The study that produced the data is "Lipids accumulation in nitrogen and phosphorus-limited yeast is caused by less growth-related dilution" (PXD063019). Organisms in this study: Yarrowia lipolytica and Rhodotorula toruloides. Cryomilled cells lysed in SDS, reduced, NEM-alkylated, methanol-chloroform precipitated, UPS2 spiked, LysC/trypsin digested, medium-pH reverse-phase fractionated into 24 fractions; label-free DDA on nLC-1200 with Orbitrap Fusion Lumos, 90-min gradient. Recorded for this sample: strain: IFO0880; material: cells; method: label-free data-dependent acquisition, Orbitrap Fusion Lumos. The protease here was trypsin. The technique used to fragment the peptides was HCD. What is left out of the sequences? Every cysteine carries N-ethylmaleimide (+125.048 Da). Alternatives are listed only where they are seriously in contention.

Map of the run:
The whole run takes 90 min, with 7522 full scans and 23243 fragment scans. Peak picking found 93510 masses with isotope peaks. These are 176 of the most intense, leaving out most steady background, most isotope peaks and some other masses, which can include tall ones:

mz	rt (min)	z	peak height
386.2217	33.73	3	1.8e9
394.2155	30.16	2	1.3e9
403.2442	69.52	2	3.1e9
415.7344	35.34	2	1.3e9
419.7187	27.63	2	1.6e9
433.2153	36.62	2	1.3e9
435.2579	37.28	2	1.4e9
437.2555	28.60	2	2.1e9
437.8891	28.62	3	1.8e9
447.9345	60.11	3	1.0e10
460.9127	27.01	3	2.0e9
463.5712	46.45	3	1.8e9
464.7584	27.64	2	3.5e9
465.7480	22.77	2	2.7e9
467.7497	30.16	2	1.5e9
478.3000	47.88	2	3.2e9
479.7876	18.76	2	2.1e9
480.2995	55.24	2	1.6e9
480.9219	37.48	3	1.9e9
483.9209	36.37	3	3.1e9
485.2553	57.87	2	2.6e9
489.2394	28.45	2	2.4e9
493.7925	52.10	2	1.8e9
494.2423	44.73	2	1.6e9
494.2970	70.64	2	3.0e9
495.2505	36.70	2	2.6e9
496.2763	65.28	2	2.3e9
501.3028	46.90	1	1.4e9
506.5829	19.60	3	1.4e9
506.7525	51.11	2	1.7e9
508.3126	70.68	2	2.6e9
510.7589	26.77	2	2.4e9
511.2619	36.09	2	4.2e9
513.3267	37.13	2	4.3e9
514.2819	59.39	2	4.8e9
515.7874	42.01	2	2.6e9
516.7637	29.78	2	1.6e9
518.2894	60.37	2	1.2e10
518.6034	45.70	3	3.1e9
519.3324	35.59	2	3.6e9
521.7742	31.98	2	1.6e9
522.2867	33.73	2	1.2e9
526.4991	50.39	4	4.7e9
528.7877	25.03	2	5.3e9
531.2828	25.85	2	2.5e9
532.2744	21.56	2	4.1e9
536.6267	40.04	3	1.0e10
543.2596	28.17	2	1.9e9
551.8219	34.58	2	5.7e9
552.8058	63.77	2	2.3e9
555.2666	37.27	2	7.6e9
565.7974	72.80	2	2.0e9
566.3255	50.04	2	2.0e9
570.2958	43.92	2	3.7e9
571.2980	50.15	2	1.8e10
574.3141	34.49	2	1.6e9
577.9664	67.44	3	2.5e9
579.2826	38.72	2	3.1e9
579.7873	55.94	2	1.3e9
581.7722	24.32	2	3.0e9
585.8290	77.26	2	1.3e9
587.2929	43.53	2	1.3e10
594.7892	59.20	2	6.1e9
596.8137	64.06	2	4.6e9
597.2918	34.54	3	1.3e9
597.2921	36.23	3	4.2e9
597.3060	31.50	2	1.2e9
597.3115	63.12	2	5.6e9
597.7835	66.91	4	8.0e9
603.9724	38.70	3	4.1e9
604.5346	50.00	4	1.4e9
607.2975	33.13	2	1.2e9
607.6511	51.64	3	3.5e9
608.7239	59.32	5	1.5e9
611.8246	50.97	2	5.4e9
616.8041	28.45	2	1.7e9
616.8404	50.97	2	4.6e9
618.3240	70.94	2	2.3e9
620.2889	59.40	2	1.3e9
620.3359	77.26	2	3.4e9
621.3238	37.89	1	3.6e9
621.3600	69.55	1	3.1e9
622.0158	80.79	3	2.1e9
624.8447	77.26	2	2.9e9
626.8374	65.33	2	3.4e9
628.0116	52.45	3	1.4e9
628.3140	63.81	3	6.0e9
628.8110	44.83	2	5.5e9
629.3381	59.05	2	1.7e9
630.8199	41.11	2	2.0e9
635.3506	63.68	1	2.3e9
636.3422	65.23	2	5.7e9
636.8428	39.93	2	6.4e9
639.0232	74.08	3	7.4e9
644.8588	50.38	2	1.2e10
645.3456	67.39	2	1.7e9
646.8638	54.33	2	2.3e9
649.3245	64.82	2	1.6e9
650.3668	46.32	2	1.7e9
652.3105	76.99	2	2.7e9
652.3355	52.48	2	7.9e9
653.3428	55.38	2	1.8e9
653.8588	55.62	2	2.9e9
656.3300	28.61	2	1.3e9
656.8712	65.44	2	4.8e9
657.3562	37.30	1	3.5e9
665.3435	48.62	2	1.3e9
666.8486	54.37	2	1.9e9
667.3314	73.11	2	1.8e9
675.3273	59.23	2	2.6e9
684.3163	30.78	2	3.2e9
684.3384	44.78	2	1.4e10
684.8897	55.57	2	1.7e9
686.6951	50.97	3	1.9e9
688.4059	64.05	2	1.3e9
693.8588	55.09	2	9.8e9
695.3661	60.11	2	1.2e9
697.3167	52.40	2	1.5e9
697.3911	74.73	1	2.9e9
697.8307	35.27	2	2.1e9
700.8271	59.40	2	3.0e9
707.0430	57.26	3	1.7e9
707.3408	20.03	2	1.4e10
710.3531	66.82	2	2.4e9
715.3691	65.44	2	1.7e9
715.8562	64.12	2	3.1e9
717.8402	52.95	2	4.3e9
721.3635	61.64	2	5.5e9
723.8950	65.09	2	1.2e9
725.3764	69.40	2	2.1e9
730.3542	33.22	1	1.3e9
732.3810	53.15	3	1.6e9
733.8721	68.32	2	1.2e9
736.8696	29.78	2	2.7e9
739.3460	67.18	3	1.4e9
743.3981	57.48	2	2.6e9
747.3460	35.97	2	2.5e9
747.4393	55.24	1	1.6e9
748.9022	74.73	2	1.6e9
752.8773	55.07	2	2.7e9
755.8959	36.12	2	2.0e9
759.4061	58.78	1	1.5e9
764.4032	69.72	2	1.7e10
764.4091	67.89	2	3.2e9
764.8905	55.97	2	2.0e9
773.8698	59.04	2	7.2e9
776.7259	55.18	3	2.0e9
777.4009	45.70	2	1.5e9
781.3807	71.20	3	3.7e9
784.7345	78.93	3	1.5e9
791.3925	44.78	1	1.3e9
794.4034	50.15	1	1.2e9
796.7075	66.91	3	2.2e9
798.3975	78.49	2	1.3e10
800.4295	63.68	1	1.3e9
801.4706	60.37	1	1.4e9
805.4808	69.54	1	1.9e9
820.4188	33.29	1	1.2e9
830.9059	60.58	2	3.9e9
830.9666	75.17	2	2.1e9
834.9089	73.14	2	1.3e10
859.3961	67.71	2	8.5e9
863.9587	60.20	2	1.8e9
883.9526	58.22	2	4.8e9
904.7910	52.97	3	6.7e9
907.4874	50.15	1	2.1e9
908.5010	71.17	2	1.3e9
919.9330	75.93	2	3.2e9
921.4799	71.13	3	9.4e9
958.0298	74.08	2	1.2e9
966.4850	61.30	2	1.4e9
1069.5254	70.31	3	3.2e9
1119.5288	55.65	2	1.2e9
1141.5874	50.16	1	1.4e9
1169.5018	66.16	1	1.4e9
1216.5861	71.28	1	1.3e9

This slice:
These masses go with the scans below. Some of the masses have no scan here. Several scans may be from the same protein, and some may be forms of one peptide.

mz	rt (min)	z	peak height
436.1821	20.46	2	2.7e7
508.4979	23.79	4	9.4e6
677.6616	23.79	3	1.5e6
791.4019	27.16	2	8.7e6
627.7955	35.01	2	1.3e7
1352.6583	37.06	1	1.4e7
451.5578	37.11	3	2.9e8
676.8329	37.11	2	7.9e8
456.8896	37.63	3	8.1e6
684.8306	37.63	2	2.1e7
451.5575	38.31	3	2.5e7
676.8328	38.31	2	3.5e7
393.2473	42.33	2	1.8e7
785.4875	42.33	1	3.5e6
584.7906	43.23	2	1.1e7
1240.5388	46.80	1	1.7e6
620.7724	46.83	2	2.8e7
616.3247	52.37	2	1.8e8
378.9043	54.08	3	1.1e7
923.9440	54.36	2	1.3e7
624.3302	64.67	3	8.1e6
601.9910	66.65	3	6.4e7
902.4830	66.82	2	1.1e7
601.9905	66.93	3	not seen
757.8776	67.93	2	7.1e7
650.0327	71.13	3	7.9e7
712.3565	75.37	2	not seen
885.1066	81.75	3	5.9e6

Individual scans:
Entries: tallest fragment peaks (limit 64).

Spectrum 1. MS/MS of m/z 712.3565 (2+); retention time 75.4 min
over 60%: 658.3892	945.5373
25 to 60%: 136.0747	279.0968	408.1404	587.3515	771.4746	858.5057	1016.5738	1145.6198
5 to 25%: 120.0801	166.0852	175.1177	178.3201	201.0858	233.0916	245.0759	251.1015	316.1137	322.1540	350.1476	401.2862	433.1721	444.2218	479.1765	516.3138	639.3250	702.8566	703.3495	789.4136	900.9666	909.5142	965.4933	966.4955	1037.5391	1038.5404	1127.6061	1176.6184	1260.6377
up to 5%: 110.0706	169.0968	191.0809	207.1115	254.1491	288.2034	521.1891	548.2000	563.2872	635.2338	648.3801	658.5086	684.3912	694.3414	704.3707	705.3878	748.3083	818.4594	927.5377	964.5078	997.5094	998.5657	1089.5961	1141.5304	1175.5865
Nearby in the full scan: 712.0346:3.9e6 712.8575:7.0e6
Potential peptides: {"YDEASSLAADLLR": "99%"}
Explained peaks:
175.1177,y1
288.2034,y2
401.2862,y3
516.3138,y4
587.3515,y5
658.3892,y6
771.4746,y7
858.5057,y8
945.5373,y9
1016.5738,y10
1145.6198,y11
1260.6377,y12
279.0968,b2
408.1404,b3
479.1765,b4
998.5657,y10-H2O
1127.6061,y11-H2O
548.2000,b5-H2O
635.2338,b6-H2O
748.3083,b7-H2O
251.1015,a2
703.3495,prec-H2O++
201.0858,int(EA)
245.0759,int(DE)
316.1137,int(DEA)
136.0747,imm(Y)

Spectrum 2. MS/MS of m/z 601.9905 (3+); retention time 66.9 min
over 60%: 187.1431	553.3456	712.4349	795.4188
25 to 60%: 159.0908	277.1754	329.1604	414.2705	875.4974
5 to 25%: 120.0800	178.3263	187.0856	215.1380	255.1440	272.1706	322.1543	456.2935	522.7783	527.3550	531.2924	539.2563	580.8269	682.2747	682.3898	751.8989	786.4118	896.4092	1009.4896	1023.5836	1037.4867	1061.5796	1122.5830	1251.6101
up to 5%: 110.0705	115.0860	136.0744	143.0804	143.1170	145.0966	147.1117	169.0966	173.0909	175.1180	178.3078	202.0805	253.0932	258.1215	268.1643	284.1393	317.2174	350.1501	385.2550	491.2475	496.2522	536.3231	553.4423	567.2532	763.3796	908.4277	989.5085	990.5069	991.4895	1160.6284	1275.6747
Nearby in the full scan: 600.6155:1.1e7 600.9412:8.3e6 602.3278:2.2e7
Potential peptides: {"TISNLDHDILEPALPR": "99%"}
Explained peaks:
175.1180,y1
272.1706,y2
385.2550,y3
456.2935,y4
553.3456,y5
277.1754,y5++
682.3898,y6
1023.5836,y9
1160.6284,y10
580.8269,y10++
1275.6747,y11
751.8989,y13++
795.4188,y14++
215.1380,b2
896.4092,b8
1009.4896,b9
1122.5830,b10
1251.6101,b11
255.1440,y2-NH3
536.3231,y5-NH3
786.4118,y14-H2O++
763.3796,b7-H2O
991.4895,b9-H2O
496.2522,b9-H2O++
187.1431,a2
169.0966,int(PA)
202.0805,int(SN)
253.0932,int(DH)
110.0705,imm(H)

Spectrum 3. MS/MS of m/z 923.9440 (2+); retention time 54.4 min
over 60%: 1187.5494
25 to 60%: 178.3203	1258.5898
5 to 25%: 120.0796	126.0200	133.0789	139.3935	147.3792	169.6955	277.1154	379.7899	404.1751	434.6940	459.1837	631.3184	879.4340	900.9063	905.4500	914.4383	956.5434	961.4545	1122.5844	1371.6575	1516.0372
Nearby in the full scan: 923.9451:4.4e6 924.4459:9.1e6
Potential peptides: {"QAFELAPEGSNDEAQLK": "90%"}
Explained peaks:
961.4545,y9
1187.5494,y11
1258.5898,y12
1371.6575,y13
459.1837,b4-NH3
120.0796,imm(F)

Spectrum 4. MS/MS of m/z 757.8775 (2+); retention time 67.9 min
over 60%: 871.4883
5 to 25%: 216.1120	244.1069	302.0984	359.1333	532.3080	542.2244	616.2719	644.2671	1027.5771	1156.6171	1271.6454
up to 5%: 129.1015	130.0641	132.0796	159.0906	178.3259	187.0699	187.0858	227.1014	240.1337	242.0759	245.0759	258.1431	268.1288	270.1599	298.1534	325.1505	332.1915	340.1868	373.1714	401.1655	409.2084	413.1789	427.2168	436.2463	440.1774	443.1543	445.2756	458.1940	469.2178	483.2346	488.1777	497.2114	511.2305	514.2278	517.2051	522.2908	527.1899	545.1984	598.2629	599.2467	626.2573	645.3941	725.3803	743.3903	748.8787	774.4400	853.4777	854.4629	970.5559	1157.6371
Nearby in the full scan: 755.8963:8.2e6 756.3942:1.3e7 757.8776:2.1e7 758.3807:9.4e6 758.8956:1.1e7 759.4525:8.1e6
Potential peptides: {"GWDEGVPQ[Deamidated]LSLGQK": "99%"}
Explained peaks:
332.1915,y3
445.2756,y4
532.3080,y5
645.3941,y6
774.4400,y7
871.4883,y8
436.2463,y8++
970.5559,y9
1027.5771,y10
1156.6171,y11
1271.6454,y12
244.1069,b2
359.1333,b3
488.1777,b4
545.1984,b5
644.2671,b6
129.1015,y1-H2O
258.1431,y2-NH3
853.4777,y8-H2O
854.4629,y8-NH3
527.1899,b5-H2O
626.2573,b6-H2O
216.1120,a2
517.2051,a5
616.2719,a6
748.8787,prec-H2O++
187.0699,int(EG)
227.1014,int(PQ[Deamidated])
245.0759,int(DE)
302.0984,int(DEG)
340.1868,int(PQ[Deamidated]L)
401.1655,int(DEGV)
427.2168,int(PQ[Deamidated]LS)
159.0906,imm(W)

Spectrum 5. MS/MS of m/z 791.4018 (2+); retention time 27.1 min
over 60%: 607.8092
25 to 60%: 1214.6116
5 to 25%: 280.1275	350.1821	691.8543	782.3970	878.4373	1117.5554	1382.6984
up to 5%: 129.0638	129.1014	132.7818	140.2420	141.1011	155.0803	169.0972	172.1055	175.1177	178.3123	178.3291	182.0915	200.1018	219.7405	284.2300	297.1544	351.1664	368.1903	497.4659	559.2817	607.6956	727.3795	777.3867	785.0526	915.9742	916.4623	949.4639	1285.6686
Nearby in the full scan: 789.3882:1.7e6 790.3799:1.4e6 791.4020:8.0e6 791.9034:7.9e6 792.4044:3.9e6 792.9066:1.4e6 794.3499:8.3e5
Potential peptides: {"QAPAPPAATASSAGATGR": "99%"}
Explained peaks:
175.1177,y1
777.3867,y9
878.4373,y10
949.4639,y11
1117.5554,y13
559.2817,y13++
1214.6116,y14
607.8092,y14++
1285.6686,y15
1382.6984,y16
691.8543,y16++
727.3795,y17++
200.1018,b2
297.1544,b3
368.1903,b4
182.0915,b2-H2O
280.1275,b3-NH3
350.1821,b4-H2O
351.1664,b4-NH3
172.1055,a2
782.3970,prec-H2O++
129.0638,int(AG)
141.1011,int(AP-CO)
169.0972,int(AP)

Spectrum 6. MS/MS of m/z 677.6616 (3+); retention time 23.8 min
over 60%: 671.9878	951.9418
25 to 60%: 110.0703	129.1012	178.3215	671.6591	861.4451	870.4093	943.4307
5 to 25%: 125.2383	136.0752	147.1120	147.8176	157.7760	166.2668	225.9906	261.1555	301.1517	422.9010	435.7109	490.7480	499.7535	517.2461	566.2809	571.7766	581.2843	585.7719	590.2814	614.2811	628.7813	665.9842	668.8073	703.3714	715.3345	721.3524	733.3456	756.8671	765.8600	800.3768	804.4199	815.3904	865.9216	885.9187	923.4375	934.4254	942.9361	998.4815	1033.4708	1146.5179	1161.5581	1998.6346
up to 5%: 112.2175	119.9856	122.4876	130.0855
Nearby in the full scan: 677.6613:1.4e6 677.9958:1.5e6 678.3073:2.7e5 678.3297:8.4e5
Potential peptides: {"KGDTVTMHYHGTLASNGNK": "99%"}
Explained peaks:
147.1120,y1
261.1555,y2
590.2814,y6
703.3714,y7
804.4199,y8
861.4451,y9
998.4815,y10
499.7535,y10++
1161.5581,y11
581.2843,y11++
715.3345,y13++
765.8600,y14++
815.3904,y15++
865.9216,y16++
923.4375,y17++
951.9418,y18++
301.1517,b3
733.3456,b7
870.4093,b8
435.7109,b8++
1033.4708,b9
517.2461,b9++
585.7719,b10++
614.2811,b11++
721.3524,b13++
756.8671,b14++
800.3768,b15++
885.9187,b17++
942.9361,b18++
129.1012,y1-H2O
130.0855,y1-NH3
490.7480,y10-H2O++
943.4307,y18-NH3++
934.4254,b18-NH3++
671.6591,prec-H2O+++
671.9878,prec-NH3+++
110.0703,imm(H)
136.0752,imm(Y)

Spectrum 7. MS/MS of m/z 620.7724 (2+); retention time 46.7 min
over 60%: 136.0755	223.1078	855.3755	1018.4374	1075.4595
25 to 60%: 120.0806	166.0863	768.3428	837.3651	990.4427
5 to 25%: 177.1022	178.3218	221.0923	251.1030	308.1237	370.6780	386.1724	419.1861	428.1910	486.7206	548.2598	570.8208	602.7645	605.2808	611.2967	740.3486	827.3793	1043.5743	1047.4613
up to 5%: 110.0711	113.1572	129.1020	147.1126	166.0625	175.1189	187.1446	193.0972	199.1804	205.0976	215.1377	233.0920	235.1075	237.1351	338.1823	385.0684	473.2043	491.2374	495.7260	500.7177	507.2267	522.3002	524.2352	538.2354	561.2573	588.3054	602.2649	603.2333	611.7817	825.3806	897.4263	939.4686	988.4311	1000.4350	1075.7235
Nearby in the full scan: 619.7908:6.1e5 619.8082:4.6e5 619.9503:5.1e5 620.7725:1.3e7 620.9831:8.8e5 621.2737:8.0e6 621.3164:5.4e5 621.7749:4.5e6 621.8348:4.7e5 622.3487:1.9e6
Potential peptides: {"RGYGGGGYSYGF": "99%"}
Explained peaks:
166.0863,y1
223.1078,y2
386.1724,y3
473.2043,y4
491.2374,b5
548.2598,b6
605.2808,b7
768.3428,b8
855.3755,b9
428.1910,b9++
1018.4374,b10
1075.4595,b11
538.2354,b11++
205.0976,y2-H2O
837.3651,b9-H2O
419.1861,b9-H2O++
1000.4350,b10-H2O
500.7177,b10-H2O++
740.3486,a8
827.3793,a9
990.4427,a10
1047.4613,a11
193.0972,int(GY-CO)
221.0923,int(GY)
233.0920,int(YS-H2O)
251.1030,int(YS)
308.1237,int(GYS)
120.0806,imm(F)
136.0755,imm(Y)

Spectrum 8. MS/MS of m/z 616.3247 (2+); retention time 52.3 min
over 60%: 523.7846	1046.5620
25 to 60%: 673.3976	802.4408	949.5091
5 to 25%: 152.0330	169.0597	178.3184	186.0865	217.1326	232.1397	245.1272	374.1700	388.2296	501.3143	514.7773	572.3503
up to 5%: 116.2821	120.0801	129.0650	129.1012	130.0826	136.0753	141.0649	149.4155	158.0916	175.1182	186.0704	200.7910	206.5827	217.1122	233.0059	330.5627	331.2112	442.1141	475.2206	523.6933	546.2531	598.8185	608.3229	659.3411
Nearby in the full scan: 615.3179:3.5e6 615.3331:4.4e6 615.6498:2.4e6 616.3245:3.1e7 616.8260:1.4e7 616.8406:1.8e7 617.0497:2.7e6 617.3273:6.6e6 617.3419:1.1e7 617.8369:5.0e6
Potential peptides: {"GQPFQ[Deamidated]TAIGVGR": "99%"}
Explained peaks:
175.1182,y1
232.1397,y2
331.2112,y3
388.2296,y4
501.3143,y5
572.3503,y6
673.3976,y7
802.4408,y8
949.5091,y9
1046.5620,y10
523.7846,y10++
186.0865,b2
514.7773,y10-H2O++
169.0597,b2-NH3
158.0916,a2
217.1326,int(PF-CO)
245.1272,int(PF)
374.1700,int(PFQ[Deamidated])
475.2206,int(PFQ[Deamidated]T)
546.2531,int(PFQ[Deamidated]TA)
659.3411,int(PFQ[Deamidated]TAI)
120.0801,imm(F)

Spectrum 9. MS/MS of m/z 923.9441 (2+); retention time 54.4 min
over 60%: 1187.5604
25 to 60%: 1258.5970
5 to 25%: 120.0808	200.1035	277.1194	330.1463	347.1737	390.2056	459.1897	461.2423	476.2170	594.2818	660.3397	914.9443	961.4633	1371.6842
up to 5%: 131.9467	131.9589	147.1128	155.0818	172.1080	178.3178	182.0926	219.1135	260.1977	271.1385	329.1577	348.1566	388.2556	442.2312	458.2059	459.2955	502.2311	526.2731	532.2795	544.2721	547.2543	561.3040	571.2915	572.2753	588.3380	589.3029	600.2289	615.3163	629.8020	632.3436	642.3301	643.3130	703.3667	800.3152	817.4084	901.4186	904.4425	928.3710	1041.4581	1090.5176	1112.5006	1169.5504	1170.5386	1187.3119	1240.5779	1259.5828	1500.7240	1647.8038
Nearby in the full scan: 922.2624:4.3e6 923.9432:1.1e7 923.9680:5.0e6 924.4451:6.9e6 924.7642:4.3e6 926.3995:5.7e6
The same precursor as scan 3 and at about the same time. Recurring here: scan 3's y9, y11, y12 and y13.
Potential peptides: {"QAFELAPEGSNDEAQLK": "99%"}
Explained peaks:
147.1128,y1
260.1977,y2
388.2556,y3
459.2955,y4
588.3380,y5
703.3667,y6
817.4084,y7
904.4425,y8
961.4633,y9
1187.5604,y11
594.2818,y11++
1258.5970,y12
629.8020,y12++
1371.6842,y13
1500.7240,y14
1647.8038,y15
200.1035,b2
347.1737,b3
476.2170,b4
589.3029,b5
660.3397,b6
1169.5504,y11-H2O
1170.5386,y11-NH3
1240.5779,y12-H2O
182.0926,b2-H2O
330.1463,b3-NH3
458.2059,b4-H2O
459.1897,b4-NH3
571.2915,b5-H2O
572.2753,b5-NH3
642.3301,b6-H2O
643.3130,b6-NH3
172.1080,a2
561.3040,a5
632.3436,a6
914.9443,prec-H2O++
219.1135,int(AF)
277.1194,int(FE)
348.1566,int(AFE)
390.2056,int(FEL)
442.2312,int(EAQL)
461.2423,int(AFEL)
600.2289,int(PEGSND)
120.0808,imm(F)

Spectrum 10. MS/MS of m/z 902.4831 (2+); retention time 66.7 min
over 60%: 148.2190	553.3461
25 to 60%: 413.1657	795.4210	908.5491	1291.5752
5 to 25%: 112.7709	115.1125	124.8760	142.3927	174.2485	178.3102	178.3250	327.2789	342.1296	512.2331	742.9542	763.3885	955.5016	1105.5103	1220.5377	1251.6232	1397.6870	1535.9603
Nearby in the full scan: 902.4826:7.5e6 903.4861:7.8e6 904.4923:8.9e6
Same neutral mass as scan 2, in a different charge state and at about the same time. The peaks in common include scan 2's b11, y5 and y14++.
Potential peptides: {"TISNLDHDILEPALPR": "60%", "other": "40%"}
Explained peaks:
553.3461,y5
908.5491,y8
795.4210,y14++
1251.6232,b11
763.3885,b7-H2O

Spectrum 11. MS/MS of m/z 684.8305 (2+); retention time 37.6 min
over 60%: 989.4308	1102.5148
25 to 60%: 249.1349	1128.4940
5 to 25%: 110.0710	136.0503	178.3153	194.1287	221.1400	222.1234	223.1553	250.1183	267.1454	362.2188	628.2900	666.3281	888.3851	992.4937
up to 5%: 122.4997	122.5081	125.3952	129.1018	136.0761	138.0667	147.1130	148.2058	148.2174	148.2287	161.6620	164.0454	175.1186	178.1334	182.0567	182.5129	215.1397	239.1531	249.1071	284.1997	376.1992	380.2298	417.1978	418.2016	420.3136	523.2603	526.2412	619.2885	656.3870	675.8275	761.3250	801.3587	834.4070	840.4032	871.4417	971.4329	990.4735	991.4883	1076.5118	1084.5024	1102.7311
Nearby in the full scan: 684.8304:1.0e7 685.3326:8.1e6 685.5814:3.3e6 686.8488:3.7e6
Potential peptides: {"LH[Oxidation]ITSDYGYGAR": "90%"}
Explained peaks:
175.1186,y1
523.2603,y5
801.3587,y7
888.3851,y8
989.4308,y9
1102.5148,y10
628.2900,y11++
267.1454,b2
380.2298,b3
971.4329,y9-H2O
1084.5024,y10-H2O
619.2885,y11-H2O++
249.1349,b2-H2O
362.2188,b3-H2O
239.1531,a2
675.8275,prec-H2O++
215.1397,int(IT)
417.1978,int(ITSD)
110.0710,imm(H)
136.0761,imm(Y)

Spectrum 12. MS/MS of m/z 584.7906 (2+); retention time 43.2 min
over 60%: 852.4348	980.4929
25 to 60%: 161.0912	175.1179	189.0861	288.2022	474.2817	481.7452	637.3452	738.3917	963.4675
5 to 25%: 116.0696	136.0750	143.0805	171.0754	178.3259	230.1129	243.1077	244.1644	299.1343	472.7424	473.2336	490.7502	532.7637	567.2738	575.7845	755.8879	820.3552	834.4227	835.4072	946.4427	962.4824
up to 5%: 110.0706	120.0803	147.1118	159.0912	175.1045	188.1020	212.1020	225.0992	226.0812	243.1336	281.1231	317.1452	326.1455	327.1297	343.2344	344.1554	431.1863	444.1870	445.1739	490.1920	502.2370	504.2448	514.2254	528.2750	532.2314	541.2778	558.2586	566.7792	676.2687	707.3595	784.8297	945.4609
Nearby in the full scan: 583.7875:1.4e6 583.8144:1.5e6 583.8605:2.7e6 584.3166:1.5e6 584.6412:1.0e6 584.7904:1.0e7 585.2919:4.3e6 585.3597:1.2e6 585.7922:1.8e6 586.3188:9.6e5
Potential peptides: {"STQNTYWIR": "99%"}
Explained peaks:
175.1179,y1
288.2022,y2
474.2817,y3
637.3452,y4
738.3917,y5
852.4348,y6
980.4929,y7
490.7502,y7++
541.2778,y8++
189.0861,b2
317.1452,b3
431.1863,b4
532.2314,b5
834.4227,y6-H2O
835.4072,y6-NH3
962.4824,y7-H2O
963.4675,y7-NH3
481.7452,y7-H2O++
532.7637,y8-NH3++
171.0754,b2-H2O
299.1343,b3-H2O
514.2254,b5-H2O
161.0912,a2
575.7845,prec-H2O++
212.1020,int(TQ-H2O)
230.1129,int(TQ)
243.1077,int(QN)
326.1455,int(TQN-H2O)
344.1554,int(TQN)
136.0750,imm(Y)
159.0912,imm(W)

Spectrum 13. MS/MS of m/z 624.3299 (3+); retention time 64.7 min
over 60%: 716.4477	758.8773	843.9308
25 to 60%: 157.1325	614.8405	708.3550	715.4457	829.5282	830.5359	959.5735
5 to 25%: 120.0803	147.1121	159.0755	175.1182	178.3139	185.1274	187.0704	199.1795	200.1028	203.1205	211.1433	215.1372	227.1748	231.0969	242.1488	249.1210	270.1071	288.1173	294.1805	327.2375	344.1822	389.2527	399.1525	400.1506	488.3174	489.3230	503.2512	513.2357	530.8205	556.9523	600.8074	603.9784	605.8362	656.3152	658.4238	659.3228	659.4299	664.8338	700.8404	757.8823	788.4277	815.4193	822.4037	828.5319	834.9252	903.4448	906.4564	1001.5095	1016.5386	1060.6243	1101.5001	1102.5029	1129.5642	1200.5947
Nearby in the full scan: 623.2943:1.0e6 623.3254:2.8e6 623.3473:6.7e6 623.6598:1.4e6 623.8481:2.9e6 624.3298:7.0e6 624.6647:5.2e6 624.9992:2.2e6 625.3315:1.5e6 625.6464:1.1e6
Potential peptides: {"ALGLTSQAQQTLHEAFR": "99%"}
Explained peaks:
175.1182,y1
659.3228,y5
1001.5095,y8
1129.5642,y9
1200.5947,y10
600.8074,y10++
664.8338,y11++
708.3550,y12++
758.8773,y13++
815.4193,y14++
843.9308,y15++
185.1274,b2
242.1488,b3
656.3152,y11-NH3++
834.9252,y15-H2O++
157.1325,a2
120.0803,imm(F)

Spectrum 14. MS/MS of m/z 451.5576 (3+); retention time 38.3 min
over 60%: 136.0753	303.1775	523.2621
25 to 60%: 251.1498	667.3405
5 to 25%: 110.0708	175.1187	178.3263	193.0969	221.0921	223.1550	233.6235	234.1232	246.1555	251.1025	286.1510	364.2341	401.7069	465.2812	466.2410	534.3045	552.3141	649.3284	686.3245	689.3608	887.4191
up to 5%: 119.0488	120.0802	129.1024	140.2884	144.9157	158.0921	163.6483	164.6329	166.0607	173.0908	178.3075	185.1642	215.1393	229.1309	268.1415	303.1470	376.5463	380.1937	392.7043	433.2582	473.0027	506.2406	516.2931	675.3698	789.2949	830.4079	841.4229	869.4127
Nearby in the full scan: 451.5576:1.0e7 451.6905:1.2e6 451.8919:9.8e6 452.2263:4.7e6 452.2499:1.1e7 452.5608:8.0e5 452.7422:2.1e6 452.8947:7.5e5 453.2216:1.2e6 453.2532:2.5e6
Against scan 11, this peptide measures about 16.00 Da lighter. Recurring here: scan 11's y1 and y5. Shifted by that mass: scan 11's b2 to 251.1498, b3 to 364.2341.
Potential peptides: {"LHITSDYGYGAR": "99%"}
Explained peaks:
175.1187,y1
246.1555,y2
303.1775,y3
466.2410,y4
233.6235,y4++
523.2621,y5
686.3245,y6
251.1498,b2
364.2341,b3
465.2812,b4
552.3141,b5
667.3405,b6
830.4079,b7
887.4191,b8
158.0921,y1-NH3
229.1309,y2-NH3
286.1510,y3-NH3
506.2406,y5-NH3
534.3045,b5-H2O
649.3284,b6-H2O
869.4127,b8-H2O
223.1550,a2
193.0969,int(YG-CO)
215.1393,int(IT)
221.0921,int(YG)
110.0708,imm(H)
136.0753,imm(Y)

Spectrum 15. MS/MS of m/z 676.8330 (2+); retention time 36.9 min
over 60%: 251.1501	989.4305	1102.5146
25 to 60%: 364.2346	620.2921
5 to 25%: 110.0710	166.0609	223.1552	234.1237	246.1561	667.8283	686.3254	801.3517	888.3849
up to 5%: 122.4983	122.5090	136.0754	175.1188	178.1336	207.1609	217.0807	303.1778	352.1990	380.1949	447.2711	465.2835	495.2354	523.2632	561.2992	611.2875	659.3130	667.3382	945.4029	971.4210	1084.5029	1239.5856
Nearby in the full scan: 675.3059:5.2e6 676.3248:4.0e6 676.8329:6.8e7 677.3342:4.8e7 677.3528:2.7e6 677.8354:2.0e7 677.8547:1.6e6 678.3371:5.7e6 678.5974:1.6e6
Same neutral mass as scan 14, in a different charge state. Recurring here: scan 14's b3, b4, b6, y1, y2, y3, y5 and y6.
Potential peptides: {"LHITSDYGYGAR": "99%"}
Explained peaks:
175.1188,y1
246.1561,y2
303.1778,y3
523.2632,y5
686.3254,y6
801.3517,y7
888.3849,y8
989.4305,y9
1102.5146,y10
1239.5856,y11
620.2921,y11++
251.1501,b2
364.2346,b3
465.2835,b4
667.3382,b6
971.4210,y9-H2O
1084.5029,y10-H2O
611.2875,y11-H2O++
447.2711,b4-H2O
223.1552,a2
667.8283,prec-H2O++
352.1990,int(HIT)
110.0710,imm(H)
136.0754,imm(Y)

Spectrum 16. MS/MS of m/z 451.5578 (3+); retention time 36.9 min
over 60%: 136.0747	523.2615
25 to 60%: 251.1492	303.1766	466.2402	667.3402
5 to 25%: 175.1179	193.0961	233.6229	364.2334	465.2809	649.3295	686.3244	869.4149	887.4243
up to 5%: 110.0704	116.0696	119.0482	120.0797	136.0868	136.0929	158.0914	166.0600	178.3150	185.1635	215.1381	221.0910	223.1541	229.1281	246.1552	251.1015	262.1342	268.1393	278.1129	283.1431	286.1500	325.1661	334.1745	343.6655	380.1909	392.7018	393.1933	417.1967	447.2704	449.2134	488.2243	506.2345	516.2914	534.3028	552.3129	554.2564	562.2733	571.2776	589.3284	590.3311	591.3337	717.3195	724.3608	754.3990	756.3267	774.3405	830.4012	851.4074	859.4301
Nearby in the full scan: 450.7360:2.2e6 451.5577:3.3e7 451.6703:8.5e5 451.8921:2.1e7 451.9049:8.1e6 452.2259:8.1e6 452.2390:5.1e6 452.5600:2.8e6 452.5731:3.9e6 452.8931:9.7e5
Same neutral mass as scan 15, in a different charge state and at about the same time. Shared peaks include scan 15's b3, b4, b6, y1, y2, y3, y5 and y6.
Potential peptides: {"LHITSDYGYGAR": "98%"}
Explained peaks:
175.1179,y1
246.1552,y2
303.1766,y3
466.2402,y4
233.6229,y4++
523.2615,y5
262.1342,y5++
686.3244,y6
343.6655,y6++
251.1492,b2
364.2334,b3
465.2809,b4
552.3129,b5
667.3402,b6
334.1745,b6++
830.4012,b7
887.4243,b8
554.2564,b10++
158.0914,y1-NH3
229.1281,y2-NH3
286.1500,y3-NH3
449.2134,y4-NH3
506.2345,y5-NH3
447.2704,b4-H2O
534.3028,b5-H2O
649.3295,b6-H2O
325.1661,b6-H2O++
869.4149,b8-H2O
223.1541,a2
859.4301,a8
193.0961,int(YG-CO)
215.1381,int(IT)
221.0910,int(YG)
278.1129,int(GYG)
417.1967,int(ITSD)
110.0704,imm(H)
136.0747,imm(Y)

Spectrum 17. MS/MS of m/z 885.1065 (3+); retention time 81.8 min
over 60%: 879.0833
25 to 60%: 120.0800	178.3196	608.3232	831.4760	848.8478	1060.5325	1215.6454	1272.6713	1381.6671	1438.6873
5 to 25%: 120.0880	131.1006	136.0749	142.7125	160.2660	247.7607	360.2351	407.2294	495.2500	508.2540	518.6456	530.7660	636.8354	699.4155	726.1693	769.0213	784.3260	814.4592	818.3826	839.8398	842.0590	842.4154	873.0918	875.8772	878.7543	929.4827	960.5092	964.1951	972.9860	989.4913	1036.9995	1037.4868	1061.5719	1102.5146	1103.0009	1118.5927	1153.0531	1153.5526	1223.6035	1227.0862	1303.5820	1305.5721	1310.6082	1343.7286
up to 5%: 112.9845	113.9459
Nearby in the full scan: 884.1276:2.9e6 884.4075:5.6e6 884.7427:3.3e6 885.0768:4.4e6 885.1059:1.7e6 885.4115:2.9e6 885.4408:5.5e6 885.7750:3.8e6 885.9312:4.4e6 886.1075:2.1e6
Potential peptides: {"RATAICTFAYSAGPGTEPLIFEGR": "65%", "RATAICTFAYSAGPGTEPIIFEGR": "30%"}
Mass alone cannot separate the I and L versions.
Explained peaks for the first candidate:
508.2540,y4
831.4760,y7
960.5092,y8
1061.5719,y9
1118.5927,y10
1215.6454,y11
608.3232,y11++
1272.6713,y12
636.8354,y12++
842.4154,b7
989.4913,b8
495.2500,b8++
1060.5325,b9
530.7660,b9++
1223.6035,b10
1310.6082,b11
1381.6671,b12
1438.6873,b13
814.4592,y7-NH3
407.2294,y7-H2O++
120.0800,imm(F)
136.0749,imm(Y)

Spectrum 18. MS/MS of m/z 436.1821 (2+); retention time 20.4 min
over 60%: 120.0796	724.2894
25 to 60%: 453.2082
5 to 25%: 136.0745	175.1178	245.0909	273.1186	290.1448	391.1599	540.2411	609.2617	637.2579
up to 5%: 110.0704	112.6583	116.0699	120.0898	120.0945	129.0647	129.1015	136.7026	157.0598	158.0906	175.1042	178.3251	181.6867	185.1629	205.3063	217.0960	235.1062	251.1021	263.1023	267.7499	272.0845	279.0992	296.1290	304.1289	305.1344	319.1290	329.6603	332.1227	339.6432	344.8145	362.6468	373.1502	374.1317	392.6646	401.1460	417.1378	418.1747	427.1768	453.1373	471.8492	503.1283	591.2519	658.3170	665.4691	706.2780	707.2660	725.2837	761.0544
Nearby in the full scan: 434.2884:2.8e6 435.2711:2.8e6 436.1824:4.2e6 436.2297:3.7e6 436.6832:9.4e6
Potential peptides: {"FDS[Dehydrated]SYDR": "90%"}
Explained peaks:
175.1178,y1
290.1448,y2
453.2082,y3
540.2411,y4
609.2617,y5
305.1344,y5++
724.2894,y6
362.6468,y6++
263.1023,b2
332.1227,b3
158.0906,y1-NH3
273.1186,y2-NH3
591.2519,y5-H2O
296.1290,y5-H2O++
706.2780,y6-H2O
707.2660,y6-NH3
245.0909,b2-H2O
401.1460,b4-H2O
235.1062,a2
304.1289,a3
427.1768,prec-H2O++
129.0647,int(S[Dehydrated]S-CO)
157.0598,int(S[Dehydrated]S)
251.1021,int(SY)
272.0845,int(DS[Dehydrated]S)
279.0992,int(YD)
120.0796,imm(F)
136.0745,imm(Y)

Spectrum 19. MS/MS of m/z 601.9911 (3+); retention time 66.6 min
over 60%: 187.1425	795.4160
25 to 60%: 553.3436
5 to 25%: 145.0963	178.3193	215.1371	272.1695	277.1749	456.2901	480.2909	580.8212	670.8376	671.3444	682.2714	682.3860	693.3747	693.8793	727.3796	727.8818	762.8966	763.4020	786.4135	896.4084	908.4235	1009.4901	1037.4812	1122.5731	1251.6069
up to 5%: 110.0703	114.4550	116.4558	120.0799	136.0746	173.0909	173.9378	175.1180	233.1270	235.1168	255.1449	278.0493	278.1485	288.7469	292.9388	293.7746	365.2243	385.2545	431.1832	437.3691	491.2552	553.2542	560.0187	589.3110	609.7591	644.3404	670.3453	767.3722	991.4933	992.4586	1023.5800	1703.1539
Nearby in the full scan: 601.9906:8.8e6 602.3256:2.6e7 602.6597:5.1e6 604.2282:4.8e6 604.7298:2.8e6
The same precursor as scan 2 and at about the same time. The peaks in common include that scan's y3, y4, y5, y5++, y6, y9, y10++ and y14++.
Potential peptides: {"TISNLDHDILEPALPR": "99%"}
Explained peaks:
175.1180,y1
272.1695,y2
385.2545,y3
456.2901,y4
553.3436,y5
277.1749,y5++
682.3860,y6
1023.5800,y9
580.8212,y10++
795.4160,y14++
215.1371,b2
896.4084,b8
1009.4901,b9
1122.5731,b10
1251.6069,b11
255.1449,y2-NH3
786.4135,y14-H2O++
992.4586,b9-NH3
187.1425,a2
110.0703,imm(H)

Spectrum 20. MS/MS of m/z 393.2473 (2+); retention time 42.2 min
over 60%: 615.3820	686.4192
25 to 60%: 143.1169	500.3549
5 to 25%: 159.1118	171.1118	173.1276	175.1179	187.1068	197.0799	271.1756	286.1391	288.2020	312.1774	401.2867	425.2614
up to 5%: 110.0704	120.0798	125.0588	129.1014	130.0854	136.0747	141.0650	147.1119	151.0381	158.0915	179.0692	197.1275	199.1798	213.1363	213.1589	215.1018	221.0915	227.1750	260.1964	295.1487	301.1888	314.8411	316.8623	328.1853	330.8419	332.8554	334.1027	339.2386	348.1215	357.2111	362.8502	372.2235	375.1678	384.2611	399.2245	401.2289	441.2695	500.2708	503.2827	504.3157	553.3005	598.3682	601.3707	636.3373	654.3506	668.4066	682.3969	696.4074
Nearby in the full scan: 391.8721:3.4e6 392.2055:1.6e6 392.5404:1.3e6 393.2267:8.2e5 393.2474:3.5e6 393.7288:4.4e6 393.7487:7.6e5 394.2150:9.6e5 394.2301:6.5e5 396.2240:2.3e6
Potential peptides: {"VADVLIR": "98%"}
Explained peaks:
175.1179,y1
288.2020,y2
401.2867,y3
500.3549,y4
615.3820,y5
686.4192,y6
171.1118,b2
286.1391,b3
158.0915,y1-NH3
271.1756,y2-NH3
384.2611,y3-NH3
668.4066,y6-H2O
143.1169,a2
187.1068,int(DV-CO)
199.1798,int(LI-CO)
213.1589,int(VL)
215.1018,int(DV)
227.1750,int(LI)
328.1853,int(DVL)
399.2245,int(ADVL)
441.2695,int(DVLI)

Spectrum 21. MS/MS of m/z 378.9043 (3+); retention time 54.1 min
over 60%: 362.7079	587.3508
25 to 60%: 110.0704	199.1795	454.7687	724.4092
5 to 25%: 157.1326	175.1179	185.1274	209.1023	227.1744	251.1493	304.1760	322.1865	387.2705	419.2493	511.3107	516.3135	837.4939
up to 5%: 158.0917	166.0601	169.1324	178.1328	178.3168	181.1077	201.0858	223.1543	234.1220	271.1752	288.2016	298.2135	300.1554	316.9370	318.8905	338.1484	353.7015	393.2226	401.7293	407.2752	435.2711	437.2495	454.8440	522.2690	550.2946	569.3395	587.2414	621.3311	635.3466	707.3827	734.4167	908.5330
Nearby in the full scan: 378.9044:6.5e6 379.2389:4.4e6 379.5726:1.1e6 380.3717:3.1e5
Potential peptides: {"LLALHAEVLR": "99%"}
Explained peaks:
175.1179,y1
288.2016,y2
387.2705,y3
516.3135,y4
587.3508,y5
724.4092,y6
362.7079,y6++
837.4939,y7
419.2493,y7++
908.5330,y8
454.7687,y8++
511.3107,y9++
227.1744,b2
298.2135,b3
158.0917,y1-NH3
271.1752,y2-NH3
569.3395,y5-H2O
707.3827,y6-NH3
353.7015,y6-H2O++
199.1795,a2
157.1326,int(LA-CO)
181.1077,int(HA-CO)
185.1274,int(LA)
201.0858,int(AE)
209.1023,int(HA)
223.1543,int(LH-CO)
251.1493,int(LH)
300.1554,int(AEV)
322.1865,int(ALH)
338.1484,int(HAE)
393.2226,int(ALHA)
435.2711,int(LALH)
110.0704,imm(H)

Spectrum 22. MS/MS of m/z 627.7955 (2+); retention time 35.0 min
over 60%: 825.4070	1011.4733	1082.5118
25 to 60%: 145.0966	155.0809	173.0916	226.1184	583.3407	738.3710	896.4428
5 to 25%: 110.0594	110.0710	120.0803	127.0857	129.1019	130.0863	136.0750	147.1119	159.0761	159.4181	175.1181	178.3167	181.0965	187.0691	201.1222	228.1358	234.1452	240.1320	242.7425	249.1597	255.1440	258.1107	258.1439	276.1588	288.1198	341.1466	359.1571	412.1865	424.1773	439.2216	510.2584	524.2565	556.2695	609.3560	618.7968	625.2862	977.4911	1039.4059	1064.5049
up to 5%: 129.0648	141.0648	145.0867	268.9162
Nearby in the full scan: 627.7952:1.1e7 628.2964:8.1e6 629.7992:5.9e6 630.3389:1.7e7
Potential peptides: {"ATADASLDAYEK": "99%"}
Explained peaks:
147.1119,y1
276.1588,y2
439.2216,y3
510.2584,y4
625.2862,y5
738.3710,y6
825.4070,y7
896.4428,y8
1011.4733,y9
1082.5118,y10
173.0916,b2
359.1571,b4
129.1019,y1-H2O
130.0863,y1-NH3
258.1439,y2-H2O
1064.5049,y10-H2O
155.0809,b2-H2O
226.1184,b3-H2O
341.1466,b4-H2O
412.1865,b5-H2O
145.0966,a2
618.7968,prec-H2O++
159.0761,int(AS)
258.1107,int(ADA)
288.1198,int(TAD)
136.0750,imm(Y)

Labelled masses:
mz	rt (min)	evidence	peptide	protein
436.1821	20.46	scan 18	FDS[Dehydrated]SYDR	peptidylprolyl isomerase (A0A061B4V9)
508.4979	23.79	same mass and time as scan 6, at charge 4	KGDTVTMHYHGTLASNGNK	peptidylprolyl isomerase (A0A061B4V9)
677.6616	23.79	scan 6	KGDTVTMHYHGTLASNGNK	peptidylprolyl isomerase (A0A061B4V9)
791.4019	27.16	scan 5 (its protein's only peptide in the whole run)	QAPAPPAATASSAGATGR	Mediator of RNA polymerase II transcription subunit 12 (A0A2T0AE35) (rests on one peptide)
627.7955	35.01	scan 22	ATADASLDAYEK	BY PROTMAP: gi|647394883|emb|CDR36117.1| RHTO0S01e14576g1_1 [Rhodosporidium toruloides] (A0A0K3C7C5)
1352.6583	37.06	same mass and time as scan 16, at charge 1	LHITSDYGYGAR	peptidylprolyl isomerase (A0A061B4V9)
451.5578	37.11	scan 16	LHITSDYGYGAR	peptidylprolyl isomerase (A0A061B4V9)
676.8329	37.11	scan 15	LHITSDYGYGAR	peptidylprolyl isomerase (A0A061B4V9)
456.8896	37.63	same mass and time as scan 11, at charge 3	LH[Oxidation]ITSDYGYGAR	peptidylprolyl isomerase (A0A061B4V9)
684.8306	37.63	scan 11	LH[Oxidation]ITSDYGYGAR	peptidylprolyl isomerase (A0A061B4V9)
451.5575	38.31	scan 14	LHITSDYGYGAR	peptidylprolyl isomerase (A0A061B4V9)
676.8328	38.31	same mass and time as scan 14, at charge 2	LHITSDYGYGAR	peptidylprolyl isomerase (A0A061B4V9)
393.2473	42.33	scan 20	VADVLIR	BY PROTMAP: gi|647394883|emb|CDR36117.1| RHTO0S01e14576g1_1 [Rhodosporidium toruloides] (A0A0K3C7C5)
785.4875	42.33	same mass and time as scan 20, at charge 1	VADVLIR	BY PROTMAP: gi|647394883|emb|CDR36117.1| RHTO0S01e14576g1_1 [Rhodosporidium toruloides] (A0A0K3C7C5)
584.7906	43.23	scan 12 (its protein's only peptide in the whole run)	STQNTYWIR	Cryptochrome DASH (A0A0K3CA16) (rests on one peptide)
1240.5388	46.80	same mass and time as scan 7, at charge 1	RGYGGGGYSYGF	BY PROTMAP: gi|472580993|gb|EMS18754.1| DnaJ family protein [Rhodosporidium toruloides NP11] gi|647402719|emb|CDR48934.1| RHTO0S21e01970g1_1 [Rhodosporidium toruloides] (A0A0K3CNS8)
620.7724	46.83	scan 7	RGYGGGGYSYGF	BY PROTMAP: gi|472580993|gb|EMS18754.1| DnaJ family protein [Rhodosporidium toruloides NP11] gi|647402719|emb|CDR48934.1| RHTO0S21e01970g1_1 [Rhodosporidium toruloides] (A0A0K3CNS8)
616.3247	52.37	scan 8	GQPFQ[Deamidated]TAIGVGR	peptidylprolyl isomerase (A0A061B4V9)
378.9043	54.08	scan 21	LLALHAEVLR	BY PROTMAP: gi|647394883|emb|CDR36117.1| RHTO0S01e14576g1_1 [Rhodosporidium toruloides] (A0A0K3C7C5)
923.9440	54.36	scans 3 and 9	QAFELAPEGSNDEAQLK	BY PROTMAP: gi|472580993|gb|EMS18754.1| DnaJ family protein [Rhodosporidium toruloides NP11] gi|647402719|emb|CDR48934.1| RHTO0S21e01970g1_1 [Rhodosporidium toruloides] (A0A0K3CNS8)
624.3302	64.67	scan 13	ALGLTSQAQQTLHEAFR	BY PROTMAP: gi|472580993|gb|EMS18754.1| DnaJ family protein [Rhodosporidium toruloides NP11] gi|647402719|emb|CDR48934.1| RHTO0S21e01970g1_1 [Rhodosporidium toruloides] (A0A0K3CNS8)
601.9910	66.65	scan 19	TISNLDHDILEPALPR	BY PROTMAP: gi|647394883|emb|CDR36117.1| RHTO0S01e14576g1_1 [Rhodosporidium toruloides] (A0A0K3C7C5)
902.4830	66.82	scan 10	TISNLDHDILEPALPR (uncertain)	BY PROTMAP: gi|647394883|emb|CDR36117.1| RHTO0S01e14576g1_1 [Rhodosporidium toruloides] (A0A0K3C7C5), if the peptide is right
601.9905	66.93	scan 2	TISNLDHDILEPALPR	BY PROTMAP: gi|647394883|emb|CDR36117.1| RHTO0S01e14576g1_1 [Rhodosporidium toruloides] (A0A0K3C7C5)
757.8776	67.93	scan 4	GWDEGVPQ[Deamidated]LSLGQK	peptidylprolyl isomerase (A0A061B4V9)
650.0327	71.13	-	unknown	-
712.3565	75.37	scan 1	YDEASSLAADLLR	BY PROTMAP: gi|472580993|gb|EMS18754.1| DnaJ family protein [Rhodosporidium toruloides NP11] gi|647402719|emb|CDR48934.1| RHTO0S21e01970g1_1 [Rhodosporidium toruloides] (A0A0K3CNS8)
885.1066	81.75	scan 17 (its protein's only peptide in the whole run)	RATAICTFAYSAGPGTEPLIFEGR (I or L uncertain)	Inosine triphosphate pyrophosphatase (A0A0K3CDU4) (rests on one peptide)

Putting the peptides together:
- Scans 1, 3, 7, 9 and 13: 4 peptides of BY PROTMAP: gi|472580993|gb|EMS18754.1| DnaJ family protein [Rhodosporidium toruloides NP11] gi|647402719|emb|CDR48934.1| RHTO0S21e01970g1_1 [Rhodosporidium toruloides] (FGENESH: predicted gene_9.33, A0A0K3CNS8). These scans cover residues 195-211, 282-294, 443-459 and 600-611 of its 611 residues.
- Scans 2, 19, 20, 21 and 22: 4 peptides of BY PROTMAP: gi|647394883|emb|CDR36117.1| RHTO0S01e14576g1_1 [Rhodosporidium toruloides] (FGENESH: predicted gene_1.206, A0A0K3C7C5). These scans cover residues 133-144, 422-437, 575-581 and 1142-1151 of its 1540 residues. Scan 10 may belong here too.
- Scans 4, 6, 8, 11, 14, 15, 16 and 18: 5 peptides of peptidylprolyl isomerase (AAT19DRAFT_13362, A0A061B4V9). These scans cover residues 19-56, 60-73 and 76-87 of its 109 residues.